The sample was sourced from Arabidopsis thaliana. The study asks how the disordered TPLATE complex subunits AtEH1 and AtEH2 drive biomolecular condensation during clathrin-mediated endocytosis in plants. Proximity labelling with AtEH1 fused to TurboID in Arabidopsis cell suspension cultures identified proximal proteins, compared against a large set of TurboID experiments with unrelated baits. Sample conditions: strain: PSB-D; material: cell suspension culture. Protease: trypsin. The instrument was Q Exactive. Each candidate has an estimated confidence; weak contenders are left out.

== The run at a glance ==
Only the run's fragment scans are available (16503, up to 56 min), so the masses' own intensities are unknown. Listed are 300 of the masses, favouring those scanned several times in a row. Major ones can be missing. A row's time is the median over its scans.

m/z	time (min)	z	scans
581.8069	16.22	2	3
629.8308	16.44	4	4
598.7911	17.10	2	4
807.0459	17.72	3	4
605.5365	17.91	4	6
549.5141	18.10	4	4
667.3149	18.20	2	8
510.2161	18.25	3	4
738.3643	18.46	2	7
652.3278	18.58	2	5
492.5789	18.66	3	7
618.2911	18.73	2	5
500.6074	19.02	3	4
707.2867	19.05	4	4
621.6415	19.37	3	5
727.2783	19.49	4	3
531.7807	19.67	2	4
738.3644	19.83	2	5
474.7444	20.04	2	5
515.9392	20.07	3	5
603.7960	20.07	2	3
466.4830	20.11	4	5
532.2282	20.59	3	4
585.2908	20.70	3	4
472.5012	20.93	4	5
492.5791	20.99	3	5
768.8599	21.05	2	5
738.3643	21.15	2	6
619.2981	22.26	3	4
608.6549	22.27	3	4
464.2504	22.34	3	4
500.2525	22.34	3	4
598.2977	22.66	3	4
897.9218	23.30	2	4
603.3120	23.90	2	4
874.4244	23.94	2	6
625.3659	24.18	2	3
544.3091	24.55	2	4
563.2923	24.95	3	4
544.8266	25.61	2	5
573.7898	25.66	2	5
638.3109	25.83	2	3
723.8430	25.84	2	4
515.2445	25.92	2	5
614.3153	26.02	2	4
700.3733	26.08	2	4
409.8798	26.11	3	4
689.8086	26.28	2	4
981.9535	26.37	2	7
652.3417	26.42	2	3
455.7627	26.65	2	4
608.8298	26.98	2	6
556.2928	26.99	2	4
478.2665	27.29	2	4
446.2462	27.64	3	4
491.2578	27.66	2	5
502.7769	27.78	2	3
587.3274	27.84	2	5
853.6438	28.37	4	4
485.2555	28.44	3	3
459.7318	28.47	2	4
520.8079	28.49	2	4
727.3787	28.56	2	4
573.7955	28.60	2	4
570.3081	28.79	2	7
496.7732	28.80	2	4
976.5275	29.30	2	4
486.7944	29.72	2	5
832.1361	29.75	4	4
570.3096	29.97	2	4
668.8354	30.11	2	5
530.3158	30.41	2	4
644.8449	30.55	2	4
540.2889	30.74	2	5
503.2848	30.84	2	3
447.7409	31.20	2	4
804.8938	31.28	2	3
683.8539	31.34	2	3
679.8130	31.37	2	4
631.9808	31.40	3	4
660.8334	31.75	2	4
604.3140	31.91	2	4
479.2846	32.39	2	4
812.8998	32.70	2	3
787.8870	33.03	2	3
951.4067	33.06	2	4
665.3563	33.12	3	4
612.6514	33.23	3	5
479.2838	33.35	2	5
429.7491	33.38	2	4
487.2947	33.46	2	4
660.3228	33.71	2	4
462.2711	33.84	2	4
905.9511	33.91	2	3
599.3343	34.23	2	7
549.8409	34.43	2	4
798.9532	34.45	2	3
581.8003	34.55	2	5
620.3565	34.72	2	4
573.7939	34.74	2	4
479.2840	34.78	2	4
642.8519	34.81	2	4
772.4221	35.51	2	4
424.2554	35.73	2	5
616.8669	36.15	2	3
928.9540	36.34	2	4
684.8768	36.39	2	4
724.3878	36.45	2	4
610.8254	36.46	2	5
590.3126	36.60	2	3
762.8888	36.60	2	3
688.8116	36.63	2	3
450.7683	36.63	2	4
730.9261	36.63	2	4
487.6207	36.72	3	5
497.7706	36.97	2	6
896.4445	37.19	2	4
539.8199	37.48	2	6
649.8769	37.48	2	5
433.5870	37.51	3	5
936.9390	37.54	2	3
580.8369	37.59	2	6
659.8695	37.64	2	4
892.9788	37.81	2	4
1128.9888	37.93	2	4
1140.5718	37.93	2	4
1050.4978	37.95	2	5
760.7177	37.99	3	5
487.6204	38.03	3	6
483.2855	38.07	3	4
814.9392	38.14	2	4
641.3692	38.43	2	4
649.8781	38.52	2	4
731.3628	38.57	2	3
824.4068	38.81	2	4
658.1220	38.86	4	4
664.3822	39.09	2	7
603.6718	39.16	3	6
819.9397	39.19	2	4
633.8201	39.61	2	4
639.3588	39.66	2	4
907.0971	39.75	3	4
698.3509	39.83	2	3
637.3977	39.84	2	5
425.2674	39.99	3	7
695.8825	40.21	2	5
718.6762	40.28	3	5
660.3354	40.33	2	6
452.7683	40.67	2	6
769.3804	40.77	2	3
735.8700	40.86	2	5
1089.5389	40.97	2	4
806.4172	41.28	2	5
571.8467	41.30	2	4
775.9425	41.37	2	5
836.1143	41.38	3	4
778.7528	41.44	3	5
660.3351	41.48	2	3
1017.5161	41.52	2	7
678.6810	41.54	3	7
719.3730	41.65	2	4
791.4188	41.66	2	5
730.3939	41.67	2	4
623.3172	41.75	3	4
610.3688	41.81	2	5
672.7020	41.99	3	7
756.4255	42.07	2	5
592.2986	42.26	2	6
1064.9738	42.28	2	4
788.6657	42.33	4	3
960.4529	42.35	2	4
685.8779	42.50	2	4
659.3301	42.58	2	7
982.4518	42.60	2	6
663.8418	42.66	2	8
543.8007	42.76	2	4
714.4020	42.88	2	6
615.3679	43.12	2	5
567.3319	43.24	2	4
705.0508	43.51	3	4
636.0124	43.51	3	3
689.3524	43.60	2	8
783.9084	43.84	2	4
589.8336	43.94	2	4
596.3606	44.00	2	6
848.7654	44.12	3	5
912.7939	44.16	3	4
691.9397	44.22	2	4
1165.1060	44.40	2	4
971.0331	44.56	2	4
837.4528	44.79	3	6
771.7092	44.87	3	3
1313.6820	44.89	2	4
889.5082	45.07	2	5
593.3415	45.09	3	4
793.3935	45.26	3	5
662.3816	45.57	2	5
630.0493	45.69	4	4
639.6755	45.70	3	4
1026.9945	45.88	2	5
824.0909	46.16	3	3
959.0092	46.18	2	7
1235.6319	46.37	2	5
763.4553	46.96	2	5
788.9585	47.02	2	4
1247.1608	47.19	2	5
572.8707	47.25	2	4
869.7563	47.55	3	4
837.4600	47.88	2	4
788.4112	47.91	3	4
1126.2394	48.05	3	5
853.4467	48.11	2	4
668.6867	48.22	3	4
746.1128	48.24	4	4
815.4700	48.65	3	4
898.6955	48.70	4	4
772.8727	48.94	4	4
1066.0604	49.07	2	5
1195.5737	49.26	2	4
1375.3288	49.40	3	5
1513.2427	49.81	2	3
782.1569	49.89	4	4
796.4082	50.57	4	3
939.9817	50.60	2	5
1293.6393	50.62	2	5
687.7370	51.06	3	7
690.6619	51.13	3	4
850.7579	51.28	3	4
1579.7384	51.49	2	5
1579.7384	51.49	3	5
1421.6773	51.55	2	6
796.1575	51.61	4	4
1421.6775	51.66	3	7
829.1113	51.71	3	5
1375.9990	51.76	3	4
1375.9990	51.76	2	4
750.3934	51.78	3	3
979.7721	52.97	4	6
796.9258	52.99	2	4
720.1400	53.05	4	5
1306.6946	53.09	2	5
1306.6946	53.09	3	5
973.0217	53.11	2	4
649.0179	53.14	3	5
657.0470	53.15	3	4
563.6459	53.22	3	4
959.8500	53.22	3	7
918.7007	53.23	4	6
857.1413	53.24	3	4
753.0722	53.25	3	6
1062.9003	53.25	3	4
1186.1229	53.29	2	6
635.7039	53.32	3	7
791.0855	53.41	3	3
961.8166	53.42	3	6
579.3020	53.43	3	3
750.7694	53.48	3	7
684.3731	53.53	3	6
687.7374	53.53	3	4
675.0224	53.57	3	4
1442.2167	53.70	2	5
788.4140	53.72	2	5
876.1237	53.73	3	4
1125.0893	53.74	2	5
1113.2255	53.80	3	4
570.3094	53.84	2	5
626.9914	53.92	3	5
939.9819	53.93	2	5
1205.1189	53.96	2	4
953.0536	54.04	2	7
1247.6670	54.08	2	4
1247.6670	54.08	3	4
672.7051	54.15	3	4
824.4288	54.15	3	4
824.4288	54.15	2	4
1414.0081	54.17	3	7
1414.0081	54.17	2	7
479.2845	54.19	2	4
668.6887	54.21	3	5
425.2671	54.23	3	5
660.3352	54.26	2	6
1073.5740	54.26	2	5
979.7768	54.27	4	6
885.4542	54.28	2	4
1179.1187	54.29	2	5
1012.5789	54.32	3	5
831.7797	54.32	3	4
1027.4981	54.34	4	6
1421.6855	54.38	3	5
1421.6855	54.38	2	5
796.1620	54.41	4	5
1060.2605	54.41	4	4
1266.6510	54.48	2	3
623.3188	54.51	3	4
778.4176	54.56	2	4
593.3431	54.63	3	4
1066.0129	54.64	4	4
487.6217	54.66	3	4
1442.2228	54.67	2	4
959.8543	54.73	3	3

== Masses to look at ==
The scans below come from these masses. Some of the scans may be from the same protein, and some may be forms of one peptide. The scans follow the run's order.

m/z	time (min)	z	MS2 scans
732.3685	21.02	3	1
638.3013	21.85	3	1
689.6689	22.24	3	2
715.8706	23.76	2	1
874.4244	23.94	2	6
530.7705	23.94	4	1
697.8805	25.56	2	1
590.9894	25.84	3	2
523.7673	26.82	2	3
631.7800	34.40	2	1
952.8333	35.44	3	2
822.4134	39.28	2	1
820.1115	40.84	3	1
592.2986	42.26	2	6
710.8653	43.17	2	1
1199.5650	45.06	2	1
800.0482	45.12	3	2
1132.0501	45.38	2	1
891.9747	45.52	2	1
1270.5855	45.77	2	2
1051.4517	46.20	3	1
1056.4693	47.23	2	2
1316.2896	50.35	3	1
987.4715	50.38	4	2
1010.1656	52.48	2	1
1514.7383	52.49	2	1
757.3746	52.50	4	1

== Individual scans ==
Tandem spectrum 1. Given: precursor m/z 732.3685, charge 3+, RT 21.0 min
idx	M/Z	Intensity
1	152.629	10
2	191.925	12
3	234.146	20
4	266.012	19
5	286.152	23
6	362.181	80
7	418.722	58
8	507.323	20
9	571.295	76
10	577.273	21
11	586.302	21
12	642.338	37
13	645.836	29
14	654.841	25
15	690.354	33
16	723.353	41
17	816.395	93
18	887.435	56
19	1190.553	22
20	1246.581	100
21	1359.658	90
Ion assignments: [(571.295, "y5"), (286.152, "y5 2+"), (642.338, "y6 +A"), (816.395, "y8 +SS"), (887.435, "y9 +A"), (1246.581, "y14"), (1359.658, "y15 +I"), (586.302, "b6"), (723.353, "b7 +H"), (362.181, "b7 2+"), (418.722, "b8 2+ +I"), (654.841, "b14 2+"), (690.354, "b15 2+ +A"), (645.836, "b14-H2O 2+")]
Suggested sequence: KQSGANHIIGGSGTASSAPNNAR (confidence 90%)

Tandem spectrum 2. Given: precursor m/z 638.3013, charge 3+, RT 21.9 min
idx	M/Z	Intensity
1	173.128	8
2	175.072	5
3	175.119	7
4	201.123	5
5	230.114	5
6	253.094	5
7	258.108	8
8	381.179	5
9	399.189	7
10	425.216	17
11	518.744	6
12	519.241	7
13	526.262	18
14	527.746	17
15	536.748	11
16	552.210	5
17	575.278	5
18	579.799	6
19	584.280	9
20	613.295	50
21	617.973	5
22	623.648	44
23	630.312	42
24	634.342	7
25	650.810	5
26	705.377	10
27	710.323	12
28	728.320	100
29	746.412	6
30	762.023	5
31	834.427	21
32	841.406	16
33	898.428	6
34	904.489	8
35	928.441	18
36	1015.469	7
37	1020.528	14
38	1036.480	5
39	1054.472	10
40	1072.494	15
Ion assignments: [(175.119, "y1 +R"), (425.216, "y3 +SY"), (526.262, "y4 +T"), (613.295, "y5 +S"), (728.320, "y6 +D"), (841.406, "y7 +L"), (928.441, "y8 +S"), (1015.469, "y9 +S"), (710.323, "y13 2+"), (898.428, "b8"), (1072.494, "b10 +SS"), (536.748, "b10 2+"), (650.810, "b12 2+ +LD"), (1054.472, "b10-H2O"), (527.746, "b10-H2O 2+"), (584.280, "b11-H2O 2+"), (173.128, "internal SL-CO"), (175.072, "internal SS"), (201.123, "internal SL"), (253.094, "internal DH")]
Suggested sequence: LKDHESTSSSLDSTSYR (confidence 99%)

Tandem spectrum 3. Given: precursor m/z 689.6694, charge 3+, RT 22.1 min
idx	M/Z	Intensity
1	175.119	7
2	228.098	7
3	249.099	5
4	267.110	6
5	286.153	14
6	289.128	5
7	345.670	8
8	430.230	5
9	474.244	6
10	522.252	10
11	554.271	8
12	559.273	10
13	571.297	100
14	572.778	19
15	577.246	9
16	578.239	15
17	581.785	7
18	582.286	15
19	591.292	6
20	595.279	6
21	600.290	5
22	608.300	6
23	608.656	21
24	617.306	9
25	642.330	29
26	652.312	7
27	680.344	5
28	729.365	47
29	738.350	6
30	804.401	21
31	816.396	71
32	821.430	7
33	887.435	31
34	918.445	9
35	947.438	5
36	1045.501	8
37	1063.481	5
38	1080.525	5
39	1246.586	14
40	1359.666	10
Compared with scan 1, the neutral mass is about 128.10 Da lighter. Recurring here: that scan's y5, y5 2+, y6, y8, y9, y14 and y15.
Ion assignments: [(175.119, "y1 +R"), (474.244, "y4 +NNA"), (571.297, "y5 +P"), (286.153, "y5 2+"), (642.330, "y6 +A"), (729.365, "y7 +S"), (816.396, "y8 +S"), (887.435, "y9 +A"), (1045.501, "y11 +GT"), (595.279, "y13 2+ +GS"), (1246.586, "y14 +G"), (1359.666, "y15 +I"), (680.344, "y15 2+"), (821.430, "b8"), (554.271, "y5-NH3"), (577.246, "b6-H2O"), (578.239, "b6-NH3"), (289.128, "b6-H2O 2+"), (345.670, "b7-H2O 2+"), (804.401, "b8-NH3"), (918.445, "b10-NH3"), (581.785, "b13-H2O 2+"), (582.286, "b13-NH3 2+"), (617.306, "b14-H2O 2+")]
Suggested sequence: QSGANHIIGGSGTASSAPNNAR (confidence 99%)

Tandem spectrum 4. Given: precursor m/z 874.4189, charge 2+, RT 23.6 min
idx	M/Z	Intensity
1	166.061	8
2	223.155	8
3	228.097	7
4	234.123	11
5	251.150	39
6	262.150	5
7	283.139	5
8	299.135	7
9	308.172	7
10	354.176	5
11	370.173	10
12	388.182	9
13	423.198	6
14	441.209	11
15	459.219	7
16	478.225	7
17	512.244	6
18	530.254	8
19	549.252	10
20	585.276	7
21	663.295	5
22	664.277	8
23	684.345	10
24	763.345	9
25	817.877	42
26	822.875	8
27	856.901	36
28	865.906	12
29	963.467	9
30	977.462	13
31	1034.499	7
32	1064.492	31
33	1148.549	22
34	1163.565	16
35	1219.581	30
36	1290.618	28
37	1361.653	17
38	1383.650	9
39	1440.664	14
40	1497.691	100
Ion assignments: [(262.150, "y2 +SR"), (478.225, "y4 +SE"), (977.462, "y9"), (1064.492, "y10 +S"), (1163.565, "y11 +V"), (1383.650, "y13 +GY"), (1440.664, "y14 +G"), (1497.691, "y15 +G"), (817.877, "y16 2+ +H"), (251.150, "b2 +LH"), (308.172, "b3 +G"), (585.276, "b6 +GGY"), (684.345, "b7 +V"), (223.155, "a2"), (865.906, "p-NH3 2+")]
Suggested sequence: LHGGGYVSSGQNLSESR (confidence 99%)
Probably co-isolated: ASSAAAAANATVVDSNAEK/2 at m/z 874.42, with b5 388.182, b6 459.219, b7 530.254, y6 663.295

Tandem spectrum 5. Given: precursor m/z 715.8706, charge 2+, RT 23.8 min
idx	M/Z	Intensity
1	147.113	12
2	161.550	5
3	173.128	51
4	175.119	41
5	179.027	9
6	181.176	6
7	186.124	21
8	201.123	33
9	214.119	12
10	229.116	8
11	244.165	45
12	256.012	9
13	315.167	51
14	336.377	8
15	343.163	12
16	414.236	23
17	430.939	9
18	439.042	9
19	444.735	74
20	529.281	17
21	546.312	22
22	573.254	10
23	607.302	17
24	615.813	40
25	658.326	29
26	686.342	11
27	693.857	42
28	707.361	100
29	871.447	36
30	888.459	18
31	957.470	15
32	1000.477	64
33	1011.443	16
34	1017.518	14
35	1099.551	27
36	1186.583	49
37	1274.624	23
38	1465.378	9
Ion assignments: [(175.119, "y1 +R"), (546.312, "y4 +TNR"), (888.459, "y7 +NVE"), (444.735, "y7 2+"), (1017.518, "y8 +E"), (615.813, "y10 2+ +NV"), (201.123, "b2 +SI"), (315.167, "b3 +N"), (414.236, "b4 +V"), (529.281, "y4-NH3"), (658.326, "y5-NH3"), (871.447, "y7-NH3"), (1000.477, "y8-NH3"), (1099.551, "y9-NH3"), (607.302, "y10-NH3 2+"), (173.128, "a2"), (707.361, "p-NH3 2+"), (186.124, "internal NV-CO"), (214.119, "internal NV"), (229.116, "internal VE"), (343.163, "internal NVE")]
Suggested sequence: SINVENVETNRR (confidence 99%)

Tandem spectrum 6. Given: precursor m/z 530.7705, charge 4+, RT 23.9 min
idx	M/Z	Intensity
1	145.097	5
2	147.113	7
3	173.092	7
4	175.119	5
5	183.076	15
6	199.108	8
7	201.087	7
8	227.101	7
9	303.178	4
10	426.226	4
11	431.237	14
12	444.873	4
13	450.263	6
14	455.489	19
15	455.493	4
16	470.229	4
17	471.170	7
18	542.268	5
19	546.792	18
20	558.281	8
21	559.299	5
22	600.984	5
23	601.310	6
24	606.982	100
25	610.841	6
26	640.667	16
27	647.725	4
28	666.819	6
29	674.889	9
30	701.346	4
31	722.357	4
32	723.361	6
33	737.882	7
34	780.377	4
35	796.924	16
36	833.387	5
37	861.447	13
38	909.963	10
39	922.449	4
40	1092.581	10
Ion assignments: [(147.113, "y1 +K"), (1092.581, "y10"), (546.792, "y10 2+"), (610.841, "y11 2+ +K"), (674.889, "y12 2+ +K"), (450.263, "y12 3+"), (796.924, "y14 2+ +ED"), (861.447, "y15 2+ +E"), (909.963, "y16 2+ +P"), (606.982, "y16 3+"), (455.489, "y16 4+"), (640.667, "y17 3+ +T"), (201.087, "b2 +[Acetyl]-SA"), (183.076, "b2-H2O"), (173.092, "a2"), (199.108, "internal TP"), (227.101, "internal PE"), (471.170, "internal PEED")]
Suggested sequence: [Acetyl]-SATPEEDKKPDQGAHINLK (confidence 90%)

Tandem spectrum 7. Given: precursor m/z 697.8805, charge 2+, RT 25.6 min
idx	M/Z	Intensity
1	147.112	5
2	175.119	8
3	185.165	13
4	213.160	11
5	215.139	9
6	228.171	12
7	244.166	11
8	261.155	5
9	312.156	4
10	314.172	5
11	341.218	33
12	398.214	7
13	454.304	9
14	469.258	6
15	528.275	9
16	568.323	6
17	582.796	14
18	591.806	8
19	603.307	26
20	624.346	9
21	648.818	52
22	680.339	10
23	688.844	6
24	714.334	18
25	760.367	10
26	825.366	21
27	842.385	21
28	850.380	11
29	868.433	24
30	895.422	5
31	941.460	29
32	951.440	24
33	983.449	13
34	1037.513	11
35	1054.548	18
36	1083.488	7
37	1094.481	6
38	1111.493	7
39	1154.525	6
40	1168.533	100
Ion assignments: [(147.112, "y1 +K"), (261.155, "y2 +N"), (398.214, "y3 +H"), (714.334, "y6 +GMQ"), (842.385, "y7 +Q"), (941.460, "y8 +V"), (1054.548, "y9 +L"), (591.806, "y10 2+ +Q"), (213.160, "b2 +LV"), (341.218, "b3 +Q"), (454.304, "b4 +L"), (825.366, "y7-NH3"), (1037.513, "y9-NH3"), (185.165, "a2")]
Suggested sequence: LVQLVQGMQHNK (confidence 99%)
Probably co-isolated: VKGQDGNEVFFR/2 at m/z 698.35, with y1 175.119, b2 228.171, y3 469.258, b5 528.275, y4 568.323, y7 868.433, y10 1168.533

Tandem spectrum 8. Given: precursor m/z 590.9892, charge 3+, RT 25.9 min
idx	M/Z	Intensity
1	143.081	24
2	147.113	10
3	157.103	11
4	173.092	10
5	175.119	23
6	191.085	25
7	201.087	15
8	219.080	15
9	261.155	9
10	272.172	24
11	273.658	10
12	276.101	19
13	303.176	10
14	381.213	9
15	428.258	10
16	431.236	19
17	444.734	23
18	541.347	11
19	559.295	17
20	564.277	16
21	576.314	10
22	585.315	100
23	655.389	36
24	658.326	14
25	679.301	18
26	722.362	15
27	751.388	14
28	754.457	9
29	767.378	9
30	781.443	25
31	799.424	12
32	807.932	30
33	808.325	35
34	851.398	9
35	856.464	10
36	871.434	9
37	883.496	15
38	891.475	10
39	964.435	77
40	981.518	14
Compared with scan 5, the neutral mass is about 340.22 Da heavier. Recurring here: scan 5's y1 and y7 2+. Shifted by that mass: scan 5's b2 to 541.347 (b5 here), b3 to 655.389 (b6 here), b4 to 754.457 (b7 here).
Ion assignments: [(175.119, "y1 +R"), (273.658, "y4 2+ +TNR"), (444.734, "y7 2+ +NVE"), (751.388, "y13 2+"), (807.932, "y14 2+ +L"), (428.258, "b4"), (541.347, "b5 +I"), (655.389, "b6 +N"), (754.457, "b7 +V"), (883.496, "b8 +E"), (658.326, "y5-NH3"), (871.434, "y7-NH3"), (799.424, "y14-NH3 2+"), (585.315, "p-NH3 3+")]
Suggested sequence: RLASINVENVETNRR (confidence 99%)

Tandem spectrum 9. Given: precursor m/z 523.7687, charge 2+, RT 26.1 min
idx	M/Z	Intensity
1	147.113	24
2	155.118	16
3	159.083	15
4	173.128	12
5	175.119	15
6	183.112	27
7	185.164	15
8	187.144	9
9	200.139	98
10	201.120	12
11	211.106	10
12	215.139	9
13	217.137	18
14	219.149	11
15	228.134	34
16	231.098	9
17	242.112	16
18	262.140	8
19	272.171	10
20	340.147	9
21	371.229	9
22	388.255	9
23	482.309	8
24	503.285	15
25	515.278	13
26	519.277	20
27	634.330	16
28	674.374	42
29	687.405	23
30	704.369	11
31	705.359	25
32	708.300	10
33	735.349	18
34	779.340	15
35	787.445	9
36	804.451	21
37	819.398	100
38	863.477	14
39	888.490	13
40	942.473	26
Ion assignments: [(147.113, "y1 +K"), (388.255, "y3 +QL"), (503.285, "y4 +N[Deamidated]"), (634.330, "y5 +M"), (705.359, "y6 +A"), (819.398, "y7 +N"), (228.134, "b2 +NL"), (371.229, "y3-NH3"), (211.106, "b2-NH3"), (200.139, "a2")]
Suggested sequence: NLNAMN[Deamidated]QLK (confidence 98%)

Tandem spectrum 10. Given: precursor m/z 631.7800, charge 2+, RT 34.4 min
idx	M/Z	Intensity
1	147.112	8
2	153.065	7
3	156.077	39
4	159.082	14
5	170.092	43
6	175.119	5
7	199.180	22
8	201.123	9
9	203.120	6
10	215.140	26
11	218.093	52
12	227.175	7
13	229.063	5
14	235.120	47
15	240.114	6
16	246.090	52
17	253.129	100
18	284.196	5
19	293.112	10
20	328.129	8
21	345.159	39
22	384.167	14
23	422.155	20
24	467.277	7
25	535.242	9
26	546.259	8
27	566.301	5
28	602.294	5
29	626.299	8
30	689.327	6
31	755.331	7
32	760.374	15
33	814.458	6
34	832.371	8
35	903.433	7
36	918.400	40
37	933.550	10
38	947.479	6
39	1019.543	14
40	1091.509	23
Ion assignments: [(156.077, "y1 +H"), (253.129, "y2 +P"), (384.167, "y3 +M"), (626.299, "y5 +EI"), (755.331, "y6 +E"), (918.400, "y7 +Y"), (246.090, "b2 +NM"), (345.159, "b3 +V"), (235.120, "y2-H2O"), (229.063, "b2-NH3"), (328.129, "b3-NH3"), (218.093, "a2"), (293.112, "internal YE"), (422.155, "internal YEE"), (535.242, "internal YEEI")]
Suggested sequence: NMVYEEIMPH (confidence 99%)

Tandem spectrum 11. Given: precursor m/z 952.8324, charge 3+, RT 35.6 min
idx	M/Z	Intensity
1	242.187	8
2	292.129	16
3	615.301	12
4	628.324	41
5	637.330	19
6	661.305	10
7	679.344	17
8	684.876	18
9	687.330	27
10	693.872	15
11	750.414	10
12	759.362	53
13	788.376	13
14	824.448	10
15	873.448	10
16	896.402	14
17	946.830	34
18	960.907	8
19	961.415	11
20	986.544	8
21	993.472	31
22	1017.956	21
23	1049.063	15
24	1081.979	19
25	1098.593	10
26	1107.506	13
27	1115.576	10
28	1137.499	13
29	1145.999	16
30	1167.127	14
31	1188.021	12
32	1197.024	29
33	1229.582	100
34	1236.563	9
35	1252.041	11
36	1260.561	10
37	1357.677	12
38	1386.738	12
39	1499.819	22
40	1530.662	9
Ion assignments: [(687.330, "y7"), (788.376, "y8 +T"), (1229.582, "y12"), (615.301, "y12 2+"), (1357.677, "y13 +K"), (679.344, "y13 2+"), (1049.063, "y20 2+"), (1098.593, "y21 2+ +V"), (1167.127, "y22 2+ +H"), (661.305, "b6"), (873.448, "b8 +VL"), (986.544, "b9 +L"), (1115.576, "b10 +E"), (637.330, "b12 2+ +GT"), (1386.738, "b13 +L"), (693.872, "b13 2+"), (1499.819, "b14 +L"), (750.414, "b14 2+"), (628.324, "b12-H2O 2+"), (946.830, "p-H2O 3+"), (242.187, "internal LK")]
Suggested sequence: ALSDHHVLLEGTLLKPNMVTPGSDSPK (confidence 90%)

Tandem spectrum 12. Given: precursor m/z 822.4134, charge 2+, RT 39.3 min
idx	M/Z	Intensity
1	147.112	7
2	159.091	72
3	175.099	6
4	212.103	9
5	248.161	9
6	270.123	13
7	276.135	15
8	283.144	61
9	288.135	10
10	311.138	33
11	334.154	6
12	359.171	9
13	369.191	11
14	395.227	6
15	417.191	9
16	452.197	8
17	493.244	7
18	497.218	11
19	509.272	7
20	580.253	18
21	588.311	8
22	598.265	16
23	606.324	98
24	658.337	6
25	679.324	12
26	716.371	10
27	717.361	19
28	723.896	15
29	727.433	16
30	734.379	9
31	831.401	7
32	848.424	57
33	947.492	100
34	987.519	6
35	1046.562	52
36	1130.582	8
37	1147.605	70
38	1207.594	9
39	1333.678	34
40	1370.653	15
Ion assignments: [(147.112, "y1 +K"), (248.161, "y2 +T"), (395.227, "y3 +F"), (509.272, "y4 +N"), (606.324, "y5 +P"), (734.379, "y6 +Q"), (848.424, "y7 +N"), (947.492, "y8 +V"), (1046.562, "y9 +V"), (1147.605, "y10 +T"), (1333.678, "y11 +W"), (311.138, "b2 +YF"), (497.218, "b3 +W"), (598.265, "b4 +T"), (588.311, "y5-H2O"), (716.371, "y6-H2O"), (717.361, "y6-NH3"), (831.401, "y7-NH3"), (1130.582, "y10-NH3"), (658.337, "y11-H2O 2+"), (580.253, "b4-H2O"), (679.324, "b5-H2O"), (283.144, "a2"), (212.103, "internal PN"), (270.123, "internal WT-H2O"), (288.135, "internal WT"), (334.154, "internal FW"), (359.171, "internal PNF"), (159.091, "immonium W")]
Suggested sequence: YFWTVVNQPNFTK (confidence 99%)

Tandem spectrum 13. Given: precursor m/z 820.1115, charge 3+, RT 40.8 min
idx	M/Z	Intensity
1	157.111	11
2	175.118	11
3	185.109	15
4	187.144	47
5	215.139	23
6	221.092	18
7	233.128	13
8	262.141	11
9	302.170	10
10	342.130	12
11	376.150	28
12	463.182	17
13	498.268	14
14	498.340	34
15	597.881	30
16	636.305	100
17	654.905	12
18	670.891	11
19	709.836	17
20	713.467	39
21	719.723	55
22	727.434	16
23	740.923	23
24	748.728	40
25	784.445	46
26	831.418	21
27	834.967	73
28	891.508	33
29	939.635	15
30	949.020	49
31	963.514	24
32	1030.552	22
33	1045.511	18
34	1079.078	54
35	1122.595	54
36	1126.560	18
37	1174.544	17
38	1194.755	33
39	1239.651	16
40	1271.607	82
Ion assignments: [(175.118, "y1 +R"), (498.340, "y4 +PLL"), (713.467, "y6 +SK"), (939.635, "y8 +LI"), (1194.755, "y11 +PGT"), (597.881, "y11 2+"), (654.905, "y12 2+ +N"), (740.923, "y14 2+ +GD"), (784.445, "y15 2+ +S"), (834.967, "y16 2+ +T"), (891.508, "y17 2+ +L"), (949.020, "y18 2+ +D"), (1030.552, "y19 2+ +Y"), (1079.078, "y20 2+ +P"), (719.723, "y20 3+"), (1122.595, "y21 2+ +S"), (748.728, "y21 3+"), (215.139, "b2 +TI"), (302.170, "b3 +S"), (187.144, "a2"), (376.150, "internal PYD"), (463.182, "internal SPYD")]
Suggested sequence: TISPYDLTSGDNPGTLISKPLLR (confidence 99%)

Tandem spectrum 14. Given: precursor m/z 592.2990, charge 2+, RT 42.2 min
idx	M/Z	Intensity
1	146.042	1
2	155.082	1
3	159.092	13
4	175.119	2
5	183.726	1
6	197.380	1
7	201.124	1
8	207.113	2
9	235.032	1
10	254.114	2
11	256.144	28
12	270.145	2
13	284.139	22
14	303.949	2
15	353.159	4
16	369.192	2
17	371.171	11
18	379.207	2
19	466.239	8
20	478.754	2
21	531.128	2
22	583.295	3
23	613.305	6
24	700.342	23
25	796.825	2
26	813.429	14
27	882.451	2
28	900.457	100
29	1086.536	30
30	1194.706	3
Ion assignments: [(175.119, "y1 +R"), (379.207, "y3 +FG"), (466.239, "y4 +S"), (613.305, "y5 +F"), (700.342, "y6 +S"), (813.429, "y7 +L"), (900.457, "y8 +S"), (1086.536, "y9 +W"), (284.139, "b2 +PW"), (371.171, "b3 +S"), (882.451, "y8-H2O"), (353.159, "b3-H2O"), (256.144, "a2"), (583.295, "p-H2O 2+"), (201.124, "internal SL"), (159.092, "immonium W")]
Suggested sequence: PWSLSFSFGR (confidence 99%)

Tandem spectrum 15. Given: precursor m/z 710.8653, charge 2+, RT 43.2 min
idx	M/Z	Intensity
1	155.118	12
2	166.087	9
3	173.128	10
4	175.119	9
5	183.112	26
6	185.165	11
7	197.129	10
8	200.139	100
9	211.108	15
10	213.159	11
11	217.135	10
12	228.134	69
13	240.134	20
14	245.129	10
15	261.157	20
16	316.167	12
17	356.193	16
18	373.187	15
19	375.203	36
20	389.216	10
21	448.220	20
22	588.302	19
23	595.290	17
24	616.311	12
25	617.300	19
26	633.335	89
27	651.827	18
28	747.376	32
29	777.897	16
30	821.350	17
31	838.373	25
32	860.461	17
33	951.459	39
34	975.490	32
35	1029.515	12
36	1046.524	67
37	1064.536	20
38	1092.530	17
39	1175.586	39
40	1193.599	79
Ion assignments: [(261.157, "y2 +NK"), (389.216, "y3 +Q"), (633.335, "y5 +PF"), (747.376, "y6 +N"), (860.461, "y7 +L"), (975.490, "y8 +D"), (1046.524, "y9 +A"), (1193.599, "y10 +F"), (228.134, "b2 +NL"), (375.203, "b3 +F"), (616.311, "y5-NH3"), (1029.515, "y9-NH3"), (1175.586, "y10-H2O"), (588.302, "y10-H2O 2+"), (211.108, "b2-NH3"), (200.139, "a2"), (217.135, "internal PF-CO"), (245.129, "internal PF"), (373.187, "internal PFQ")]
Suggested sequence: NLFADLNPFQNK (confidence 99%)

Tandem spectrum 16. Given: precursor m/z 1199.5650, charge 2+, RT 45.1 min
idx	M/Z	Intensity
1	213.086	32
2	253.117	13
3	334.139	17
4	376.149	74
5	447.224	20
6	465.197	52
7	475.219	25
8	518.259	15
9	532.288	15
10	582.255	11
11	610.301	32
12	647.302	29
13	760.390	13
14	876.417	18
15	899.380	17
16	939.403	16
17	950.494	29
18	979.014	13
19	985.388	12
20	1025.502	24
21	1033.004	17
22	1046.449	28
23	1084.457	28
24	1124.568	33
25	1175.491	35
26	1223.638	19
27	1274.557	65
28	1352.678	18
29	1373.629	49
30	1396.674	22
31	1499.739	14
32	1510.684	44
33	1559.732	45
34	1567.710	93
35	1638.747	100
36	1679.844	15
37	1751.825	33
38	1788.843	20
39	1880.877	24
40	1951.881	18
Ion assignments: [(899.380, "y8"), (1046.449, "y9 +F"), (1175.491, "y10 +E"), (1274.557, "y11 +V"), (1373.629, "y12 +V"), (1510.684, "y13 +H"), (1567.710, "y14 +G"), (1638.747, "y15 +A"), (1751.825, "y16 +I"), (876.417, "y16 2+"), (1880.877, "y17 +E"), (1033.004, "y19 2+ +LA"), (334.139, "b3 +GFE"), (447.224, "b4 +L"), (518.259, "b5 +A"), (647.302, "b6 +E"), (760.390, "b7 +I"), (1025.502, "b10 +AGH"), (1124.568, "b11 +V"), (1223.638, "b12 +V"), (1352.678, "b13 +E"), (1499.739, "b14 +F"), (1788.843, "b17 +SSD")]
Suggested sequence: GFELAEIAGHVVEFSSDQYGSR (confidence 99%)

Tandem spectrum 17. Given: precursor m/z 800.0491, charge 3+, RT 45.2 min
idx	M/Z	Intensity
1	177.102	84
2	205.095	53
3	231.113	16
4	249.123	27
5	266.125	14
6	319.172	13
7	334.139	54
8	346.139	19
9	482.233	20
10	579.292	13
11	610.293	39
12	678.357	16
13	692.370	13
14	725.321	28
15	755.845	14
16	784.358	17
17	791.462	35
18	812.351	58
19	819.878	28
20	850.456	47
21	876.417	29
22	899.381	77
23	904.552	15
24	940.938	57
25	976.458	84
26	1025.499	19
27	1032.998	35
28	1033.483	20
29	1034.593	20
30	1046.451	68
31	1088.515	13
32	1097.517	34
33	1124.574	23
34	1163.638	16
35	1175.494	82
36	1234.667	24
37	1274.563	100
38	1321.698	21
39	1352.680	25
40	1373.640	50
The same neutral mass as scan 16, at another charge and at about the same time. The peaks in common include scan 16's b13, y8, y9, y10, y11, y12, y16 2+ and y19 2+.
Ion assignments: [(319.172, "y3 +GSR"), (482.233, "y4 +Y"), (610.293, "y5 +Q"), (725.321, "y6 +D"), (812.351, "y7 +S"), (899.381, "y8 +S"), (1046.451, "y9 +F"), (1175.494, "y10 +E"), (1274.563, "y11 +V"), (1373.640, "y12 +V"), (755.845, "y13 2+ +H"), (784.358, "y14 2+ +G"), (819.878, "y15 2+ +A"), (876.417, "y16 2+ +I"), (940.938, "y17 2+ +E"), (976.458, "y18 2+ +A"), (1032.998, "y19 2+ +L"), (1097.517, "y20 2+ +E"), (205.095, "b2 +GF"), (334.139, "b3 +E"), (1025.499, "b10"), (1124.574, "b11 +V"), (1352.680, "b13 +VE"), (1088.515, "y20-H2O 2+"), (177.102, "a2"), (266.125, "internal AGH")]
Suggested sequence: GFELAEIAGHVVEFSSDQYGSR (confidence 99%)

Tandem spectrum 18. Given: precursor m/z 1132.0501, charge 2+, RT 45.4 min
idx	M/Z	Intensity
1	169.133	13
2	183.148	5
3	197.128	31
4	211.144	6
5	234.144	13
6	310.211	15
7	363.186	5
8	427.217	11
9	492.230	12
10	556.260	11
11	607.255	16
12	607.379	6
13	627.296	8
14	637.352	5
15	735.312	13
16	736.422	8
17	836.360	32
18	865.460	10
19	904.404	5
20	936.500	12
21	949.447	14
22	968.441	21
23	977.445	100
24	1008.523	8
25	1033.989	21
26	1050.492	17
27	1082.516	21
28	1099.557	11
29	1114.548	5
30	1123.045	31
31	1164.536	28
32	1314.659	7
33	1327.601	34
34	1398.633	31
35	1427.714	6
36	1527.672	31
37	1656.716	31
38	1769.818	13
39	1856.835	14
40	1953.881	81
Ion assignments: [(234.144, "y2 +SK"), (363.186, "y3 +E"), (492.230, "y4 +E"), (607.255, "y5 +D"), (735.312, "y6 +Q"), (836.360, "y7 +T"), (949.447, "y8 +L"), (1050.492, "y9 +T"), (1164.536, "y10 +N"), (1327.601, "y11 +Y"), (1398.633, "y12 +A"), (1527.672, "y13 +E"), (1656.716, "y14 +E"), (1856.835, "y16 +SL"), (1953.881, "y17 +P"), (977.445, "y17 2+"), (1033.989, "y18 2+ +L"), (1082.516, "y19 2+ +P"), (197.128, "b2 +VP"), (310.211, "b3 +L"), (607.379, "b6 +PSL"), (736.422, "b7 +E"), (865.460, "b8 +E"), (936.500, "b9 +A"), (1099.557, "b10 +Y"), (1314.659, "b12 +NT"), (968.441, "y17-H2O 2+"), (169.133, "a2"), (1123.045, "p-H2O 2+"), (183.148, "internal PL-CO"), (211.144, "internal PL"), (427.217, "internal PSLE"), (556.260, "internal PSLEE"), (627.296, "internal PSLEEA"), (637.352, "internal PLPSLE")]
Suggested sequence: VPLPSLEEAYNTLTQDEESK (confidence 99%)

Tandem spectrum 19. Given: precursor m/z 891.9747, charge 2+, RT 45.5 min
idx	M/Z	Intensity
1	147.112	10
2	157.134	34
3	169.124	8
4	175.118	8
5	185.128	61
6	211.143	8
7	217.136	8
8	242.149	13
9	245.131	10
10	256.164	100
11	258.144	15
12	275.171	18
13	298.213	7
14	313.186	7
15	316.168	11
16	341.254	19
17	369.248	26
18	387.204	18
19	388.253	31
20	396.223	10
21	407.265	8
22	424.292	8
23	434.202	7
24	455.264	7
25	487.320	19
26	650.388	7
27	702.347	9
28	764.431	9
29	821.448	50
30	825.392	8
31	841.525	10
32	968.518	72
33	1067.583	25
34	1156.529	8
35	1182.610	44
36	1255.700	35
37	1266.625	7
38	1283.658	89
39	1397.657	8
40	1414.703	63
Ion assignments: [(147.112, "y1 +K"), (275.171, "y2 +Q"), (388.253, "y3 +I"), (487.320, "y4 +V"), (650.388, "y5 +Y"), (764.431, "y6 +N"), (821.448, "y7 +G"), (968.518, "y8 +F"), (1067.583, "y9 +V"), (1182.610, "y10 +D"), (1283.658, "y11 +T"), (1414.703, "y12 +M"), (185.128, "b2 +AL"), (256.164, "b3 +A"), (369.248, "b4 +L"), (258.144, "y2-NH3"), (1266.625, "y11-NH3"), (157.134, "a2"), (341.254, "a4"), (217.136, "internal LM-CO"), (242.149, "internal IQ"), (245.131, "internal LM"), (298.213, "internal LAL"), (316.168, "internal ALM"), (434.202, "internal GNYV")]
Suggested sequence: ALALMTDVFGNYVIQK (confidence 99%)

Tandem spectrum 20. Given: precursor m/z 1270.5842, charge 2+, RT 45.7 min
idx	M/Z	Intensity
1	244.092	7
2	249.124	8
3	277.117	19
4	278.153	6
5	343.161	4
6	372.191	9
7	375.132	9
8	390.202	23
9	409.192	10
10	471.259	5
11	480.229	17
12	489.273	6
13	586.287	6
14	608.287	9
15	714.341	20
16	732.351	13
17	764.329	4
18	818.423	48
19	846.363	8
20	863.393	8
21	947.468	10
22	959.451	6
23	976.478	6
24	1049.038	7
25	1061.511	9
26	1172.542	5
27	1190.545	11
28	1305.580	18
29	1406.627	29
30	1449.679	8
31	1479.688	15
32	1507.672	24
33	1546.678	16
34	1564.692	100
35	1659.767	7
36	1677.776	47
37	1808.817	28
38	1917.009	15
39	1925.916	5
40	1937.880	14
Ion assignments: [(278.153, "y2 +MK"), (409.192, "y3 +M"), (480.229, "y4 +A"), (608.287, "y5 +Q"), (818.423, "y7 +PL"), (947.468, "y8 +E"), (1061.511, "y9 +N"), (1190.545, "y10 +E"), (1305.580, "y11 +D"), (1406.627, "y12 +T"), (1507.672, "y13 +T"), (1564.692, "y14 +G"), (1677.776, "y15 +L"), (1808.817, "y16 +M"), (277.117, "b2 +EF"), (390.202, "b3 +L"), (489.273, "b4 +V"), (732.351, "b6 +NE"), (863.393, "b7 +M"), (976.478, "b8 +L"), (1172.542, "y10-H2O"), (1546.678, "y14-H2O"), (1659.767, "y15-H2O"), (372.191, "b3-H2O"), (471.259, "b4-H2O"), (586.287, "b5-NH3"), (714.341, "b6-H2O"), (846.363, "b7-NH3"), (959.451, "b8-NH3"), (249.124, "a2"), (244.092, "internal NE"), (343.161, "internal VNE"), (375.132, "internal NEM")]
Suggested sequence: EFLVNEMLGTTDENEPLQAMMK (confidence 99%)

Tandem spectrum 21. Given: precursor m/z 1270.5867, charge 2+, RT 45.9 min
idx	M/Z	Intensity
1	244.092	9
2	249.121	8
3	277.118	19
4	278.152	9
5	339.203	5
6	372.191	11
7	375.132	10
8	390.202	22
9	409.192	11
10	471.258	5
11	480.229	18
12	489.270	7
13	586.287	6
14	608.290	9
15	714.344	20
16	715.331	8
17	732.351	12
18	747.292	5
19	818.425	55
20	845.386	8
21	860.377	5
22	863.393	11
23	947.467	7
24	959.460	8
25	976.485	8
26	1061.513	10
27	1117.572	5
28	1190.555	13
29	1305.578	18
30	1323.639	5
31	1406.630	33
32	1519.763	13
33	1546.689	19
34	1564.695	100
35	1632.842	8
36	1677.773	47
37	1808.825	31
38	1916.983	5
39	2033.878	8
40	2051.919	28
The same precursor as scan 20 and at about the same time. Shared peaks include that scan's y8, y9, y10, y11, y12, y14, y15 and y16.
Ion assignments: [(278.152, "y2 +MK"), (409.192, "y3 +M"), (480.229, "y4 +A"), (608.290, "y5 +Q"), (818.425, "y7 +PL"), (947.467, "y8 +E"), (1061.513, "y9 +N"), (1190.555, "y10 +E"), (1305.578, "y11 +D"), (1406.630, "y12 +T"), (1564.695, "y14 +GT"), (1677.773, "y15 +L"), (1808.825, "y16 +M"), (2051.919, "y18 +NE"), (277.118, "b2 +EF"), (390.202, "b3 +L"), (489.270, "b4 +V"), (732.351, "b6 +NE"), (863.393, "b7 +M"), (976.485, "b8 +L"), (1546.689, "y14-H2O"), (2033.878, "y18-H2O"), (372.191, "b3-H2O"), (471.258, "b4-H2O"), (586.287, "b5-NH3"), (714.344, "b6-H2O"), (715.331, "b6-NH3"), (845.386, "b7-H2O"), (959.460, "b8-NH3"), (249.121, "a2"), (244.092, "internal NE"), (339.203, "internal PLQ"), (375.132, "internal NEM")]
Suggested sequence: EFLVNEMLGTTDENEPLQAMMK (confidence 99%)

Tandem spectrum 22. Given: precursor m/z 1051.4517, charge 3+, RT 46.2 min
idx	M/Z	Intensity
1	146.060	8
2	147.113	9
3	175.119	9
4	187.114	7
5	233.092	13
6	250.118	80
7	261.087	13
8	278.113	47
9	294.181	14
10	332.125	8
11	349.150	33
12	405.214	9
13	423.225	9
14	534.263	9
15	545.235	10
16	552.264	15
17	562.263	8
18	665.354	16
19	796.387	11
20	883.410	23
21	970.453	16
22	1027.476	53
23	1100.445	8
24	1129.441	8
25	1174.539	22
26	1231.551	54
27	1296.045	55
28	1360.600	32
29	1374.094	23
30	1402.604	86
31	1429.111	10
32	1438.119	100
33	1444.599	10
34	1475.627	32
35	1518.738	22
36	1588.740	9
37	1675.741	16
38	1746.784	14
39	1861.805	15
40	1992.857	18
Ion assignments: [(147.113, "y1 +K"), (294.181, "y2 +F"), (423.225, "y3 +E"), (552.264, "y4 +E"), (665.354, "y5 +L"), (796.387, "y6 +M"), (883.410, "y7 +S"), (970.453, "y8 +S"), (1027.476, "y9 +G"), (1174.539, "y10 +F"), (1231.551, "y11 +G"), (1360.600, "y12 +E"), (1475.627, "y13 +D"), (1588.740, "y14 +L"), (1675.741, "y15 +S"), (1746.784, "y16 +A"), (1861.805, "y17 +D"), (1992.857, "y18 +M"), (1296.045, "y23 2+"), (1374.094, "y25 2+ +GV"), (1402.604, "y26 2+ +G"), (1438.119, "y27 2+ +A"), (278.113, "b2 +NY"), (349.150, "b3 +A"), (562.263, "b6 +GGV"), (405.214, "y3-H2O"), (534.263, "y4-H2O"), (1429.111, "y27-H2O 2+"), (261.087, "b2-NH3"), (332.125, "b3-NH3"), (545.235, "b6-NH3"), (250.118, "a2")]
Suggested sequence: NYAGGVMGSWHMDASLDEGFGSSMLEEFK (confidence 99%)

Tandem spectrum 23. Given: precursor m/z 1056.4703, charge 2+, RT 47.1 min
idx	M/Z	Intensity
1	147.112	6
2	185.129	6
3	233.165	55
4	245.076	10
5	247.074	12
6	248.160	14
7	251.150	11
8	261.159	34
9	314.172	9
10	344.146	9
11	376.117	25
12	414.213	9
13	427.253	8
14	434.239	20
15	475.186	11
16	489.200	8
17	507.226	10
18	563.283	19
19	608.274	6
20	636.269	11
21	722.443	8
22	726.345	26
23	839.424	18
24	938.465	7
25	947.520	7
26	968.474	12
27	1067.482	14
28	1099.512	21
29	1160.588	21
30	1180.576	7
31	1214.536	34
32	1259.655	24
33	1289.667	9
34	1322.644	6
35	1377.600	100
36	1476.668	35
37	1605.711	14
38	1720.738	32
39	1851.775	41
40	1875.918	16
Ion assignments: [(147.112, "y1 +K"), (248.160, "y2 +T"), (434.239, "y3 +W"), (563.283, "y4 +E"), (726.345, "y5 +Y"), (839.424, "y6 +L"), (968.474, "y7 +E"), (1099.512, "y8 +M"), (1214.536, "y9 +D"), (1377.600, "y10 +Y"), (1476.668, "y11 +V"), (1605.711, "y12 +E"), (1720.738, "y13 +D"), (1851.775, "y14 +M"), (261.159, "b2 +FI"), (507.226, "b4 +MD"), (636.269, "b5 +E"), (233.165, "a2"), (608.274, "a5"), (245.076, "internal DE"), (247.074, "internal MD"), (344.146, "internal DEV"), (376.117, "internal MDE"), (475.186, "internal MDEV"), (489.200, "internal IMDE")]
Suggested sequence: FIMDEVYDMELYEWTK (confidence 99%)

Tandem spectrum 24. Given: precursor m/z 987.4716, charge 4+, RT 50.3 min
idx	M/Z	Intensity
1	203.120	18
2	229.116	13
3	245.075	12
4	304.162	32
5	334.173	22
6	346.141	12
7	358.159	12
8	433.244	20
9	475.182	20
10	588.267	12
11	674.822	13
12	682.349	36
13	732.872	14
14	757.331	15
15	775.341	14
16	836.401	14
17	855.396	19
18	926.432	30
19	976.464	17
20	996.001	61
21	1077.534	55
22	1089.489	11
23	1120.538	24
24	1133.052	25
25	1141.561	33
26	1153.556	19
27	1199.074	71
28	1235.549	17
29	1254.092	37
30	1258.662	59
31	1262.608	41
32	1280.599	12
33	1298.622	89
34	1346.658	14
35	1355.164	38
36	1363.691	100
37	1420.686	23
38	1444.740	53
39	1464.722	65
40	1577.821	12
Ion assignments: [(304.162, "y2 +ER"), (996.001, "y17 2+"), (1077.534, "y18 2+ +Y"), (1141.561, "y19 2+ +Q"), (1199.074, "y20 2+ +D"), (1298.622, "y22 2+ +AQ"), (1355.164, "y23 2+ +L"), (1420.686, "y24 2+ +M"), (976.464, "y25 3+ +S"), (1120.538, "y29 3+"), (346.141, "b3 +VMD"), (475.182, "b4 +E"), (588.267, "b5 +I"), (1133.052, "y19-NH3 2+"), (1254.092, "y21-H2O 2+"), (1346.658, "y23-NH3 2+"), (1089.489, "b10-H2O"), (203.120, "a2"), (245.075, "internal DE"), (358.159, "internal DEI")]
Suggested sequence: VMDEIMSTISMLAQDQYGNYVIQHVLEHGKPDER (confidence 90%)

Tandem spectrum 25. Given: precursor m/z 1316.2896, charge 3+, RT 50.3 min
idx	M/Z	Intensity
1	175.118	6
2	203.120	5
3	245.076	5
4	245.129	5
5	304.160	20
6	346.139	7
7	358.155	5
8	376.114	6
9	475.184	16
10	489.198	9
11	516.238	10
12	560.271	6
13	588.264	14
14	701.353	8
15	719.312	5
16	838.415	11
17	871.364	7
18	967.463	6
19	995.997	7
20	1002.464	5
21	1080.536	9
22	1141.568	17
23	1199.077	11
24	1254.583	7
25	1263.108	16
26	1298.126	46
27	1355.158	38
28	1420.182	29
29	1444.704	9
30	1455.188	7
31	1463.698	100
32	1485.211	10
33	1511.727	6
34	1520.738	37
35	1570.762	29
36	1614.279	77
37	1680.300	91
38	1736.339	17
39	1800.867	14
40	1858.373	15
Same neutral mass as scan 24, at another charge and at about the same time. Shared peaks include scan 24's b3, b4, b5, y2, y17 2+, y19 2+, y20 2+ and y23 2+.
Ion assignments: [(175.118, "y1 +R"), (304.160, "y2 +E"), (516.238, "y4 +PD"), (701.353, "y6 +GK"), (838.415, "y7 +H"), (967.463, "y8 +E"), (1080.536, "y9 +L"), (1444.704, "y12 +QHV"), (995.997, "y17 2+"), (1141.568, "y19 2+ +QY"), (1199.077, "y20 2+ +D"), (1263.108, "y21 2+ +Q"), (1355.158, "y23 2+ +LA"), (1520.738, "y26 2+ +ISM"), (1680.300, "y29 2+ +MST"), (346.139, "b3 +VMD"), (475.184, "b4 +E"), (588.264, "b5 +I"), (719.312, "b6 +M"), (1254.583, "y21-NH3 2+"), (1455.188, "y25-H2O 2+"), (1511.727, "y26-H2O 2+"), (1002.464, "b9-H2O"), (203.120, "a2"), (560.271, "a5"), (245.076, "internal DE"), (245.129, "internal IM"), (376.114, "internal MDE"), (489.198, "internal MDEI")]
Suggested sequence: VMDEIMSTISMLAQDQYGNYVIQHVLEHGKPDER (confidence 90%)

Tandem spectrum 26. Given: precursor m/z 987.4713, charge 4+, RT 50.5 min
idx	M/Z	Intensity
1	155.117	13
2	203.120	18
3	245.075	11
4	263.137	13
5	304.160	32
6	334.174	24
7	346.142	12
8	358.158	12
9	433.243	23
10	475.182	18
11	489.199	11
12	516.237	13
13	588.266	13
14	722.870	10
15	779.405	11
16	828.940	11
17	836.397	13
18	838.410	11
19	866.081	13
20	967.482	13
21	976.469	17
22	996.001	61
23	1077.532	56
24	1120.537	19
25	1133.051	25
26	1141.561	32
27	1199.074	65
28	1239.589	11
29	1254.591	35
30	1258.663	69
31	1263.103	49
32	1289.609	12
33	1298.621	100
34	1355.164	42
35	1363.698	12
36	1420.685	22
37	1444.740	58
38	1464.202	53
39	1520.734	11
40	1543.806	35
Same precursor as scan 24 and at about the same time. Shared peaks include scan 24's y18 2+, y19 2+, y20 2+, y22 2+, y23 2+, y24 2+, y25 3+ and y29 3+.
Ion assignments: [(304.160, "y2 +ER"), (516.237, "y4 +PD"), (838.410, "y7 +HGK"), (722.870, "y12 2+"), (779.405, "y13 2+ +I"), (828.940, "y14 2+ +V"), (967.482, "y16 2+ +NY"), (996.001, "y17 2+ +G"), (1077.532, "y18 2+ +Y"), (1141.561, "y19 2+ +Q"), (1199.074, "y20 2+ +D"), (1263.103, "y21 2+ +Q"), (1298.621, "y22 2+ +A"), (866.081, "y22 3+"), (1355.164, "y23 2+ +L"), (1420.685, "y24 2+ +M"), (1464.202, "y25 2+ +S"), (976.469, "y25 3+"), (1520.734, "y26 2+ +I"), (1120.537, "y29 3+ +MST"), (1239.589, "y32 3+ +DEI"), (346.142, "b3 +VMD"), (475.182, "b4 +E"), (588.266, "b5 +I"), (1133.051, "y19-NH3 2+"), (1254.591, "y21-NH3 2+"), (1289.609, "y22-H2O 2+"), (203.120, "a2"), (245.075, "internal DE"), (263.137, "internal YV"), (358.158, "internal DEI"), (489.199, "internal MDEI")]
Suggested sequence: VMDEIMSTISMLAQDQYGNYVIQHVLEHGKPDER (confidence 99%)

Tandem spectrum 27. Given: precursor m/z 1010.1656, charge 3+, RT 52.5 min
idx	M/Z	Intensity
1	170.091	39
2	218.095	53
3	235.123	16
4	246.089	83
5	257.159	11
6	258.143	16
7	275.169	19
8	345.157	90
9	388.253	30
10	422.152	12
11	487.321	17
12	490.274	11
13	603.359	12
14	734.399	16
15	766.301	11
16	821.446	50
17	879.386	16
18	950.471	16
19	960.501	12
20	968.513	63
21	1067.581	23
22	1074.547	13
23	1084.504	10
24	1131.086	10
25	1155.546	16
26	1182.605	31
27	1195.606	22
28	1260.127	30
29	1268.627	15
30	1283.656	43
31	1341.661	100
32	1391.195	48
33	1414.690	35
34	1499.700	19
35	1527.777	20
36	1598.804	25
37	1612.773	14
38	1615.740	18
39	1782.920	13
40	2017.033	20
Ion assignments: [(275.169, "y2 +QK"), (388.253, "y3 +I"), (487.321, "y4 +V"), (821.446, "y7 +GNY"), (968.513, "y8 +F"), (1067.581, "y9 +V"), (1182.605, "y10 +D"), (1283.656, "y11 +T"), (1414.690, "y12 +M"), (1527.777, "y13 +L"), (1598.804, "y14 +A"), (1782.920, "y16 +AL"), (960.501, "y17 2+ +H"), (2017.033, "y18 +P"), (1074.547, "y19 2+ +M"), (1131.086, "y20 2+ +I"), (1195.606, "y21 2+ +E"), (1260.127, "y22 2+ +E"), (1341.661, "y23 2+ +Y"), (1391.195, "y24 2+ +V"), (246.089, "b2 +NM"), (345.157, "b3 +V"), (766.301, "b6 +YEE"), (879.386, "b7 +I"), (1499.700, "b13"), (1612.773, "b14 +L"), (257.159, "y2-H2O"), (258.143, "y2-NH3"), (218.095, "a2"), (422.152, "internal YEE"), (490.274, "internal PHALA"), (603.359, "internal PHALAL")]
Suggested sequence: NMVYEEIMPHALALMTDVFGNYVIQK picked at isotope +2 (confidence 99%)

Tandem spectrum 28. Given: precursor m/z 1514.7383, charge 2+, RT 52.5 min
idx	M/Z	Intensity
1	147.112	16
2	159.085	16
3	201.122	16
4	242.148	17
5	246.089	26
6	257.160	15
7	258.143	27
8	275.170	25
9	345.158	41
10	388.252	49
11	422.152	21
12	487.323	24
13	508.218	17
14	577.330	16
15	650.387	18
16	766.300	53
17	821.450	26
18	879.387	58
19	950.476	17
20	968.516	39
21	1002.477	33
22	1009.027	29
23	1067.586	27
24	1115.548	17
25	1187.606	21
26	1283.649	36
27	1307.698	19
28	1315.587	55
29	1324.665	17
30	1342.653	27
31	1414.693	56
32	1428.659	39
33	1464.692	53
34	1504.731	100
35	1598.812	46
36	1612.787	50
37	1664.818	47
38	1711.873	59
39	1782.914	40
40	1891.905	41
Ion assignments: [(147.112, "y1 +K"), (275.170, "y2 +Q"), (388.252, "y3 +I"), (487.323, "y4 +V"), (650.387, "y5 +Y"), (821.450, "y7 +GN"), (968.516, "y8 +F"), (1067.586, "y9 +V"), (1283.649, "y11 +TD"), (1414.693, "y12 +M"), (1598.812, "y14 +AL"), (1782.914, "y16 +AL"), (1009.027, "y18 2+ +PH"), (246.089, "b2 +NM"), (345.158, "b3 +V"), (508.218, "b4 +Y"), (766.300, "b6 +EE"), (879.387, "b7 +I"), (1315.587, "b11"), (1428.659, "b12 +L"), (1612.787, "b14 +AL"), (257.160, "y2-H2O"), (258.143, "y2-NH3"), (1504.731, "p-H2O 2+"), (242.148, "internal IQ"), (422.152, "internal YEE")]
Suggested sequence: NMVYEEIMPHALALMTDVFGNYVIQK picked at isotope +2 (confidence 99%)

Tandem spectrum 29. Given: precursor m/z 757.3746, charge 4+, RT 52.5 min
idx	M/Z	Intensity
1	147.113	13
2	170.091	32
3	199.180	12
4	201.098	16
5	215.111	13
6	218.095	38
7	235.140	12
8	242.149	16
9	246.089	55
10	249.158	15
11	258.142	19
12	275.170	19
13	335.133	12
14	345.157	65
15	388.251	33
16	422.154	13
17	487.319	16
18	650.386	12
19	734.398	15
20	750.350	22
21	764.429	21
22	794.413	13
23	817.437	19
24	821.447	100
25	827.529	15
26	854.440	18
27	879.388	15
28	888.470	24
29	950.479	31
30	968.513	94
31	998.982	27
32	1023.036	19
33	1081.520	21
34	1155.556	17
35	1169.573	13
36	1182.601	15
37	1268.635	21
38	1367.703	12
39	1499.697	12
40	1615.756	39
Against scan 19, this peptide measures about 1243.53 Da heavier. The peaks in common include that scan's y2, y3, y4, y5, y6, y7, y8 and y10. Shifted by that mass: that scan's b3 to 1499.697 (b13 here).
Ion assignments: [(147.113, "y1 +K"), (275.170, "y2 +Q"), (388.251, "y3 +I"), (487.319, "y4 +V"), (650.386, "y5 +Y"), (764.429, "y6 +N"), (821.447, "y7 +G"), (968.513, "y8 +F"), (1182.601, "y10 +DV"), (246.089, "b2 +NM"), (345.157, "b3 +V"), (879.388, "b7"), (1499.697, "b13"), (750.350, "b13 2+"), (258.142, "y2-NH3"), (218.095, "a2"), (242.149, "internal IQ"), (335.133, "internal GNY"), (422.154, "internal YEE")]
Suggested sequence: NMVYEEIMPHALALMTDVFGNYVIQK (confidence 99%)
Probably co-isolated: VLDSNVNQALDVLADILQNSK/3 at m/z 757.07, with y7 817.437, y8 888.470, b11 1169.573, b12 1268.635

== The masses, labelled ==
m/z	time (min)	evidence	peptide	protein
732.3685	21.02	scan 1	KQSGANHIIGGSGTASSAPNNAR	GIP1
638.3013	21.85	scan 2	LKDHESTSSSLDSTSYR	EDR1
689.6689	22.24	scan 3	QSGANHIIGGSGTASSAPNNAR	GIP1
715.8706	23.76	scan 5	SINVENVETNRR	FBA8
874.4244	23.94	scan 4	LHGGGYVSSGQNLSESR	APUM2
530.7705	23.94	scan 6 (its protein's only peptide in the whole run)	[Acetyl]-SATPEEDKKPDQGAHINLK	SUMO2 (rests on one peptide)
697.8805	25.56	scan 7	LVQLVQGMQHNK	ARA1
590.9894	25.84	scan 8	RLASINVENVETNRR	FBA8
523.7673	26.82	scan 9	NLNAMN[Deamidated]QLK	FBA8 (or a close relative)
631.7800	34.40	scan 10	NMVYEEIMPH	APUM2
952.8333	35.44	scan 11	ALSDHHVLLEGTLLKPNMVTPGSDSPK	FBA8
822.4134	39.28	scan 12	YFWTVVNQPNFTK	At1g09640
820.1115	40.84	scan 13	TISPYDLTSGDNPGTLISKPLLR	Retroelement pol polyprotein-like (Q9FIC5)
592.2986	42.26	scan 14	PWSLSFSFGR	FBA8 (or a close relative)
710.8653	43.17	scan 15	NLFADLNPFQNK	EDR1
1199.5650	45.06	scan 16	GFELAEIAGHVVEFSSDQYGSR	APUM2
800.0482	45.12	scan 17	GFELAEIAGHVVEFSSDQYGSR	APUM2
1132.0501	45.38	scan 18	VPLPSLEEAYNTLTQDEESK	Retroelement pol polyprotein-like (Q9FIC5)
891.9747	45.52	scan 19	ALALMTDVFGNYVIQK	APUM2 (or a close relative)
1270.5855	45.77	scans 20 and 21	EFLVNEMLGTTDENEPLQAMMK	APUM2
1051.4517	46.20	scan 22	NYAGGVMGSWHMDASLDEGFGSSMLEEFK	APUM2
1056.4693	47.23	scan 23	FIMDEVYDMELYEWTK	At1g09640 (or a close relative)
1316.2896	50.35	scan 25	VMDEIMSTISMLAQDQYGNYVIQHVLEHGKPDER	APUM2
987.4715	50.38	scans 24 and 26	VMDEIMSTISMLAQDQYGNYVIQHVLEHGKPDER	APUM2
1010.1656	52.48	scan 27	NMVYEEIMPHALALMTDVFGNYVIQK picked at isotope +2	APUM2
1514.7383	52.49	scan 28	NMVYEEIMPHALALMTDVFGNYVIQK picked at isotope +2	APUM2
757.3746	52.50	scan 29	NMVYEEIMPHALALMTDVFGNYVIQK	APUM2

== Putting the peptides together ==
- Scans 1 and 3: 2 peptides of GBF-interacting protein 1 (GIP1, Q8VZS6). These scans cover residues 108-130 of its 567 residues.
- Scans 2 and 15: 2 peptides of Serine/threonine-protein kinase EDR1 (EDR1, Q9FPR3). These scans cover residues 454-465 and 632-648 of its 933 residues.
- Scans 4, 10, 16, 17, 19, 20, 21, 22, 24, 25, 26, 27, 28 and 29: 8 peptides of Pumilio homolog 2 (APUM2, Q9ZW06). These scans cover residues 453-469, 595-623, 629-650, 665-690, 812-845 and 882-903 of its 972 residues. 1 of the peptides could also come from a close relative.
- Scans 5, 8, 9, 11 and 14: 5 peptides of Fructose-bisphosphate aldolase 8, cytosolic (FBA8, Q9LF98). These scans cover residues 39-53, 211-237, 277-285 and 289-298 of its 358 residues. 2 of the peptides could also come from a close relative.
- Scans 12 and 23: 2 peptides of Probable elongation factor 1-gamma 1 (At1g09640, O04487). These scans cover residues 189-201 and 365-380 of its 414 residues. 1 of the peptides could also come from a close relative.
- Scans 13 and 18: 2 peptides of Retroelement pol polyprotein-like (Q9FIC5). These scans cover residues 20-42 and 206-225 of its 1462 residues.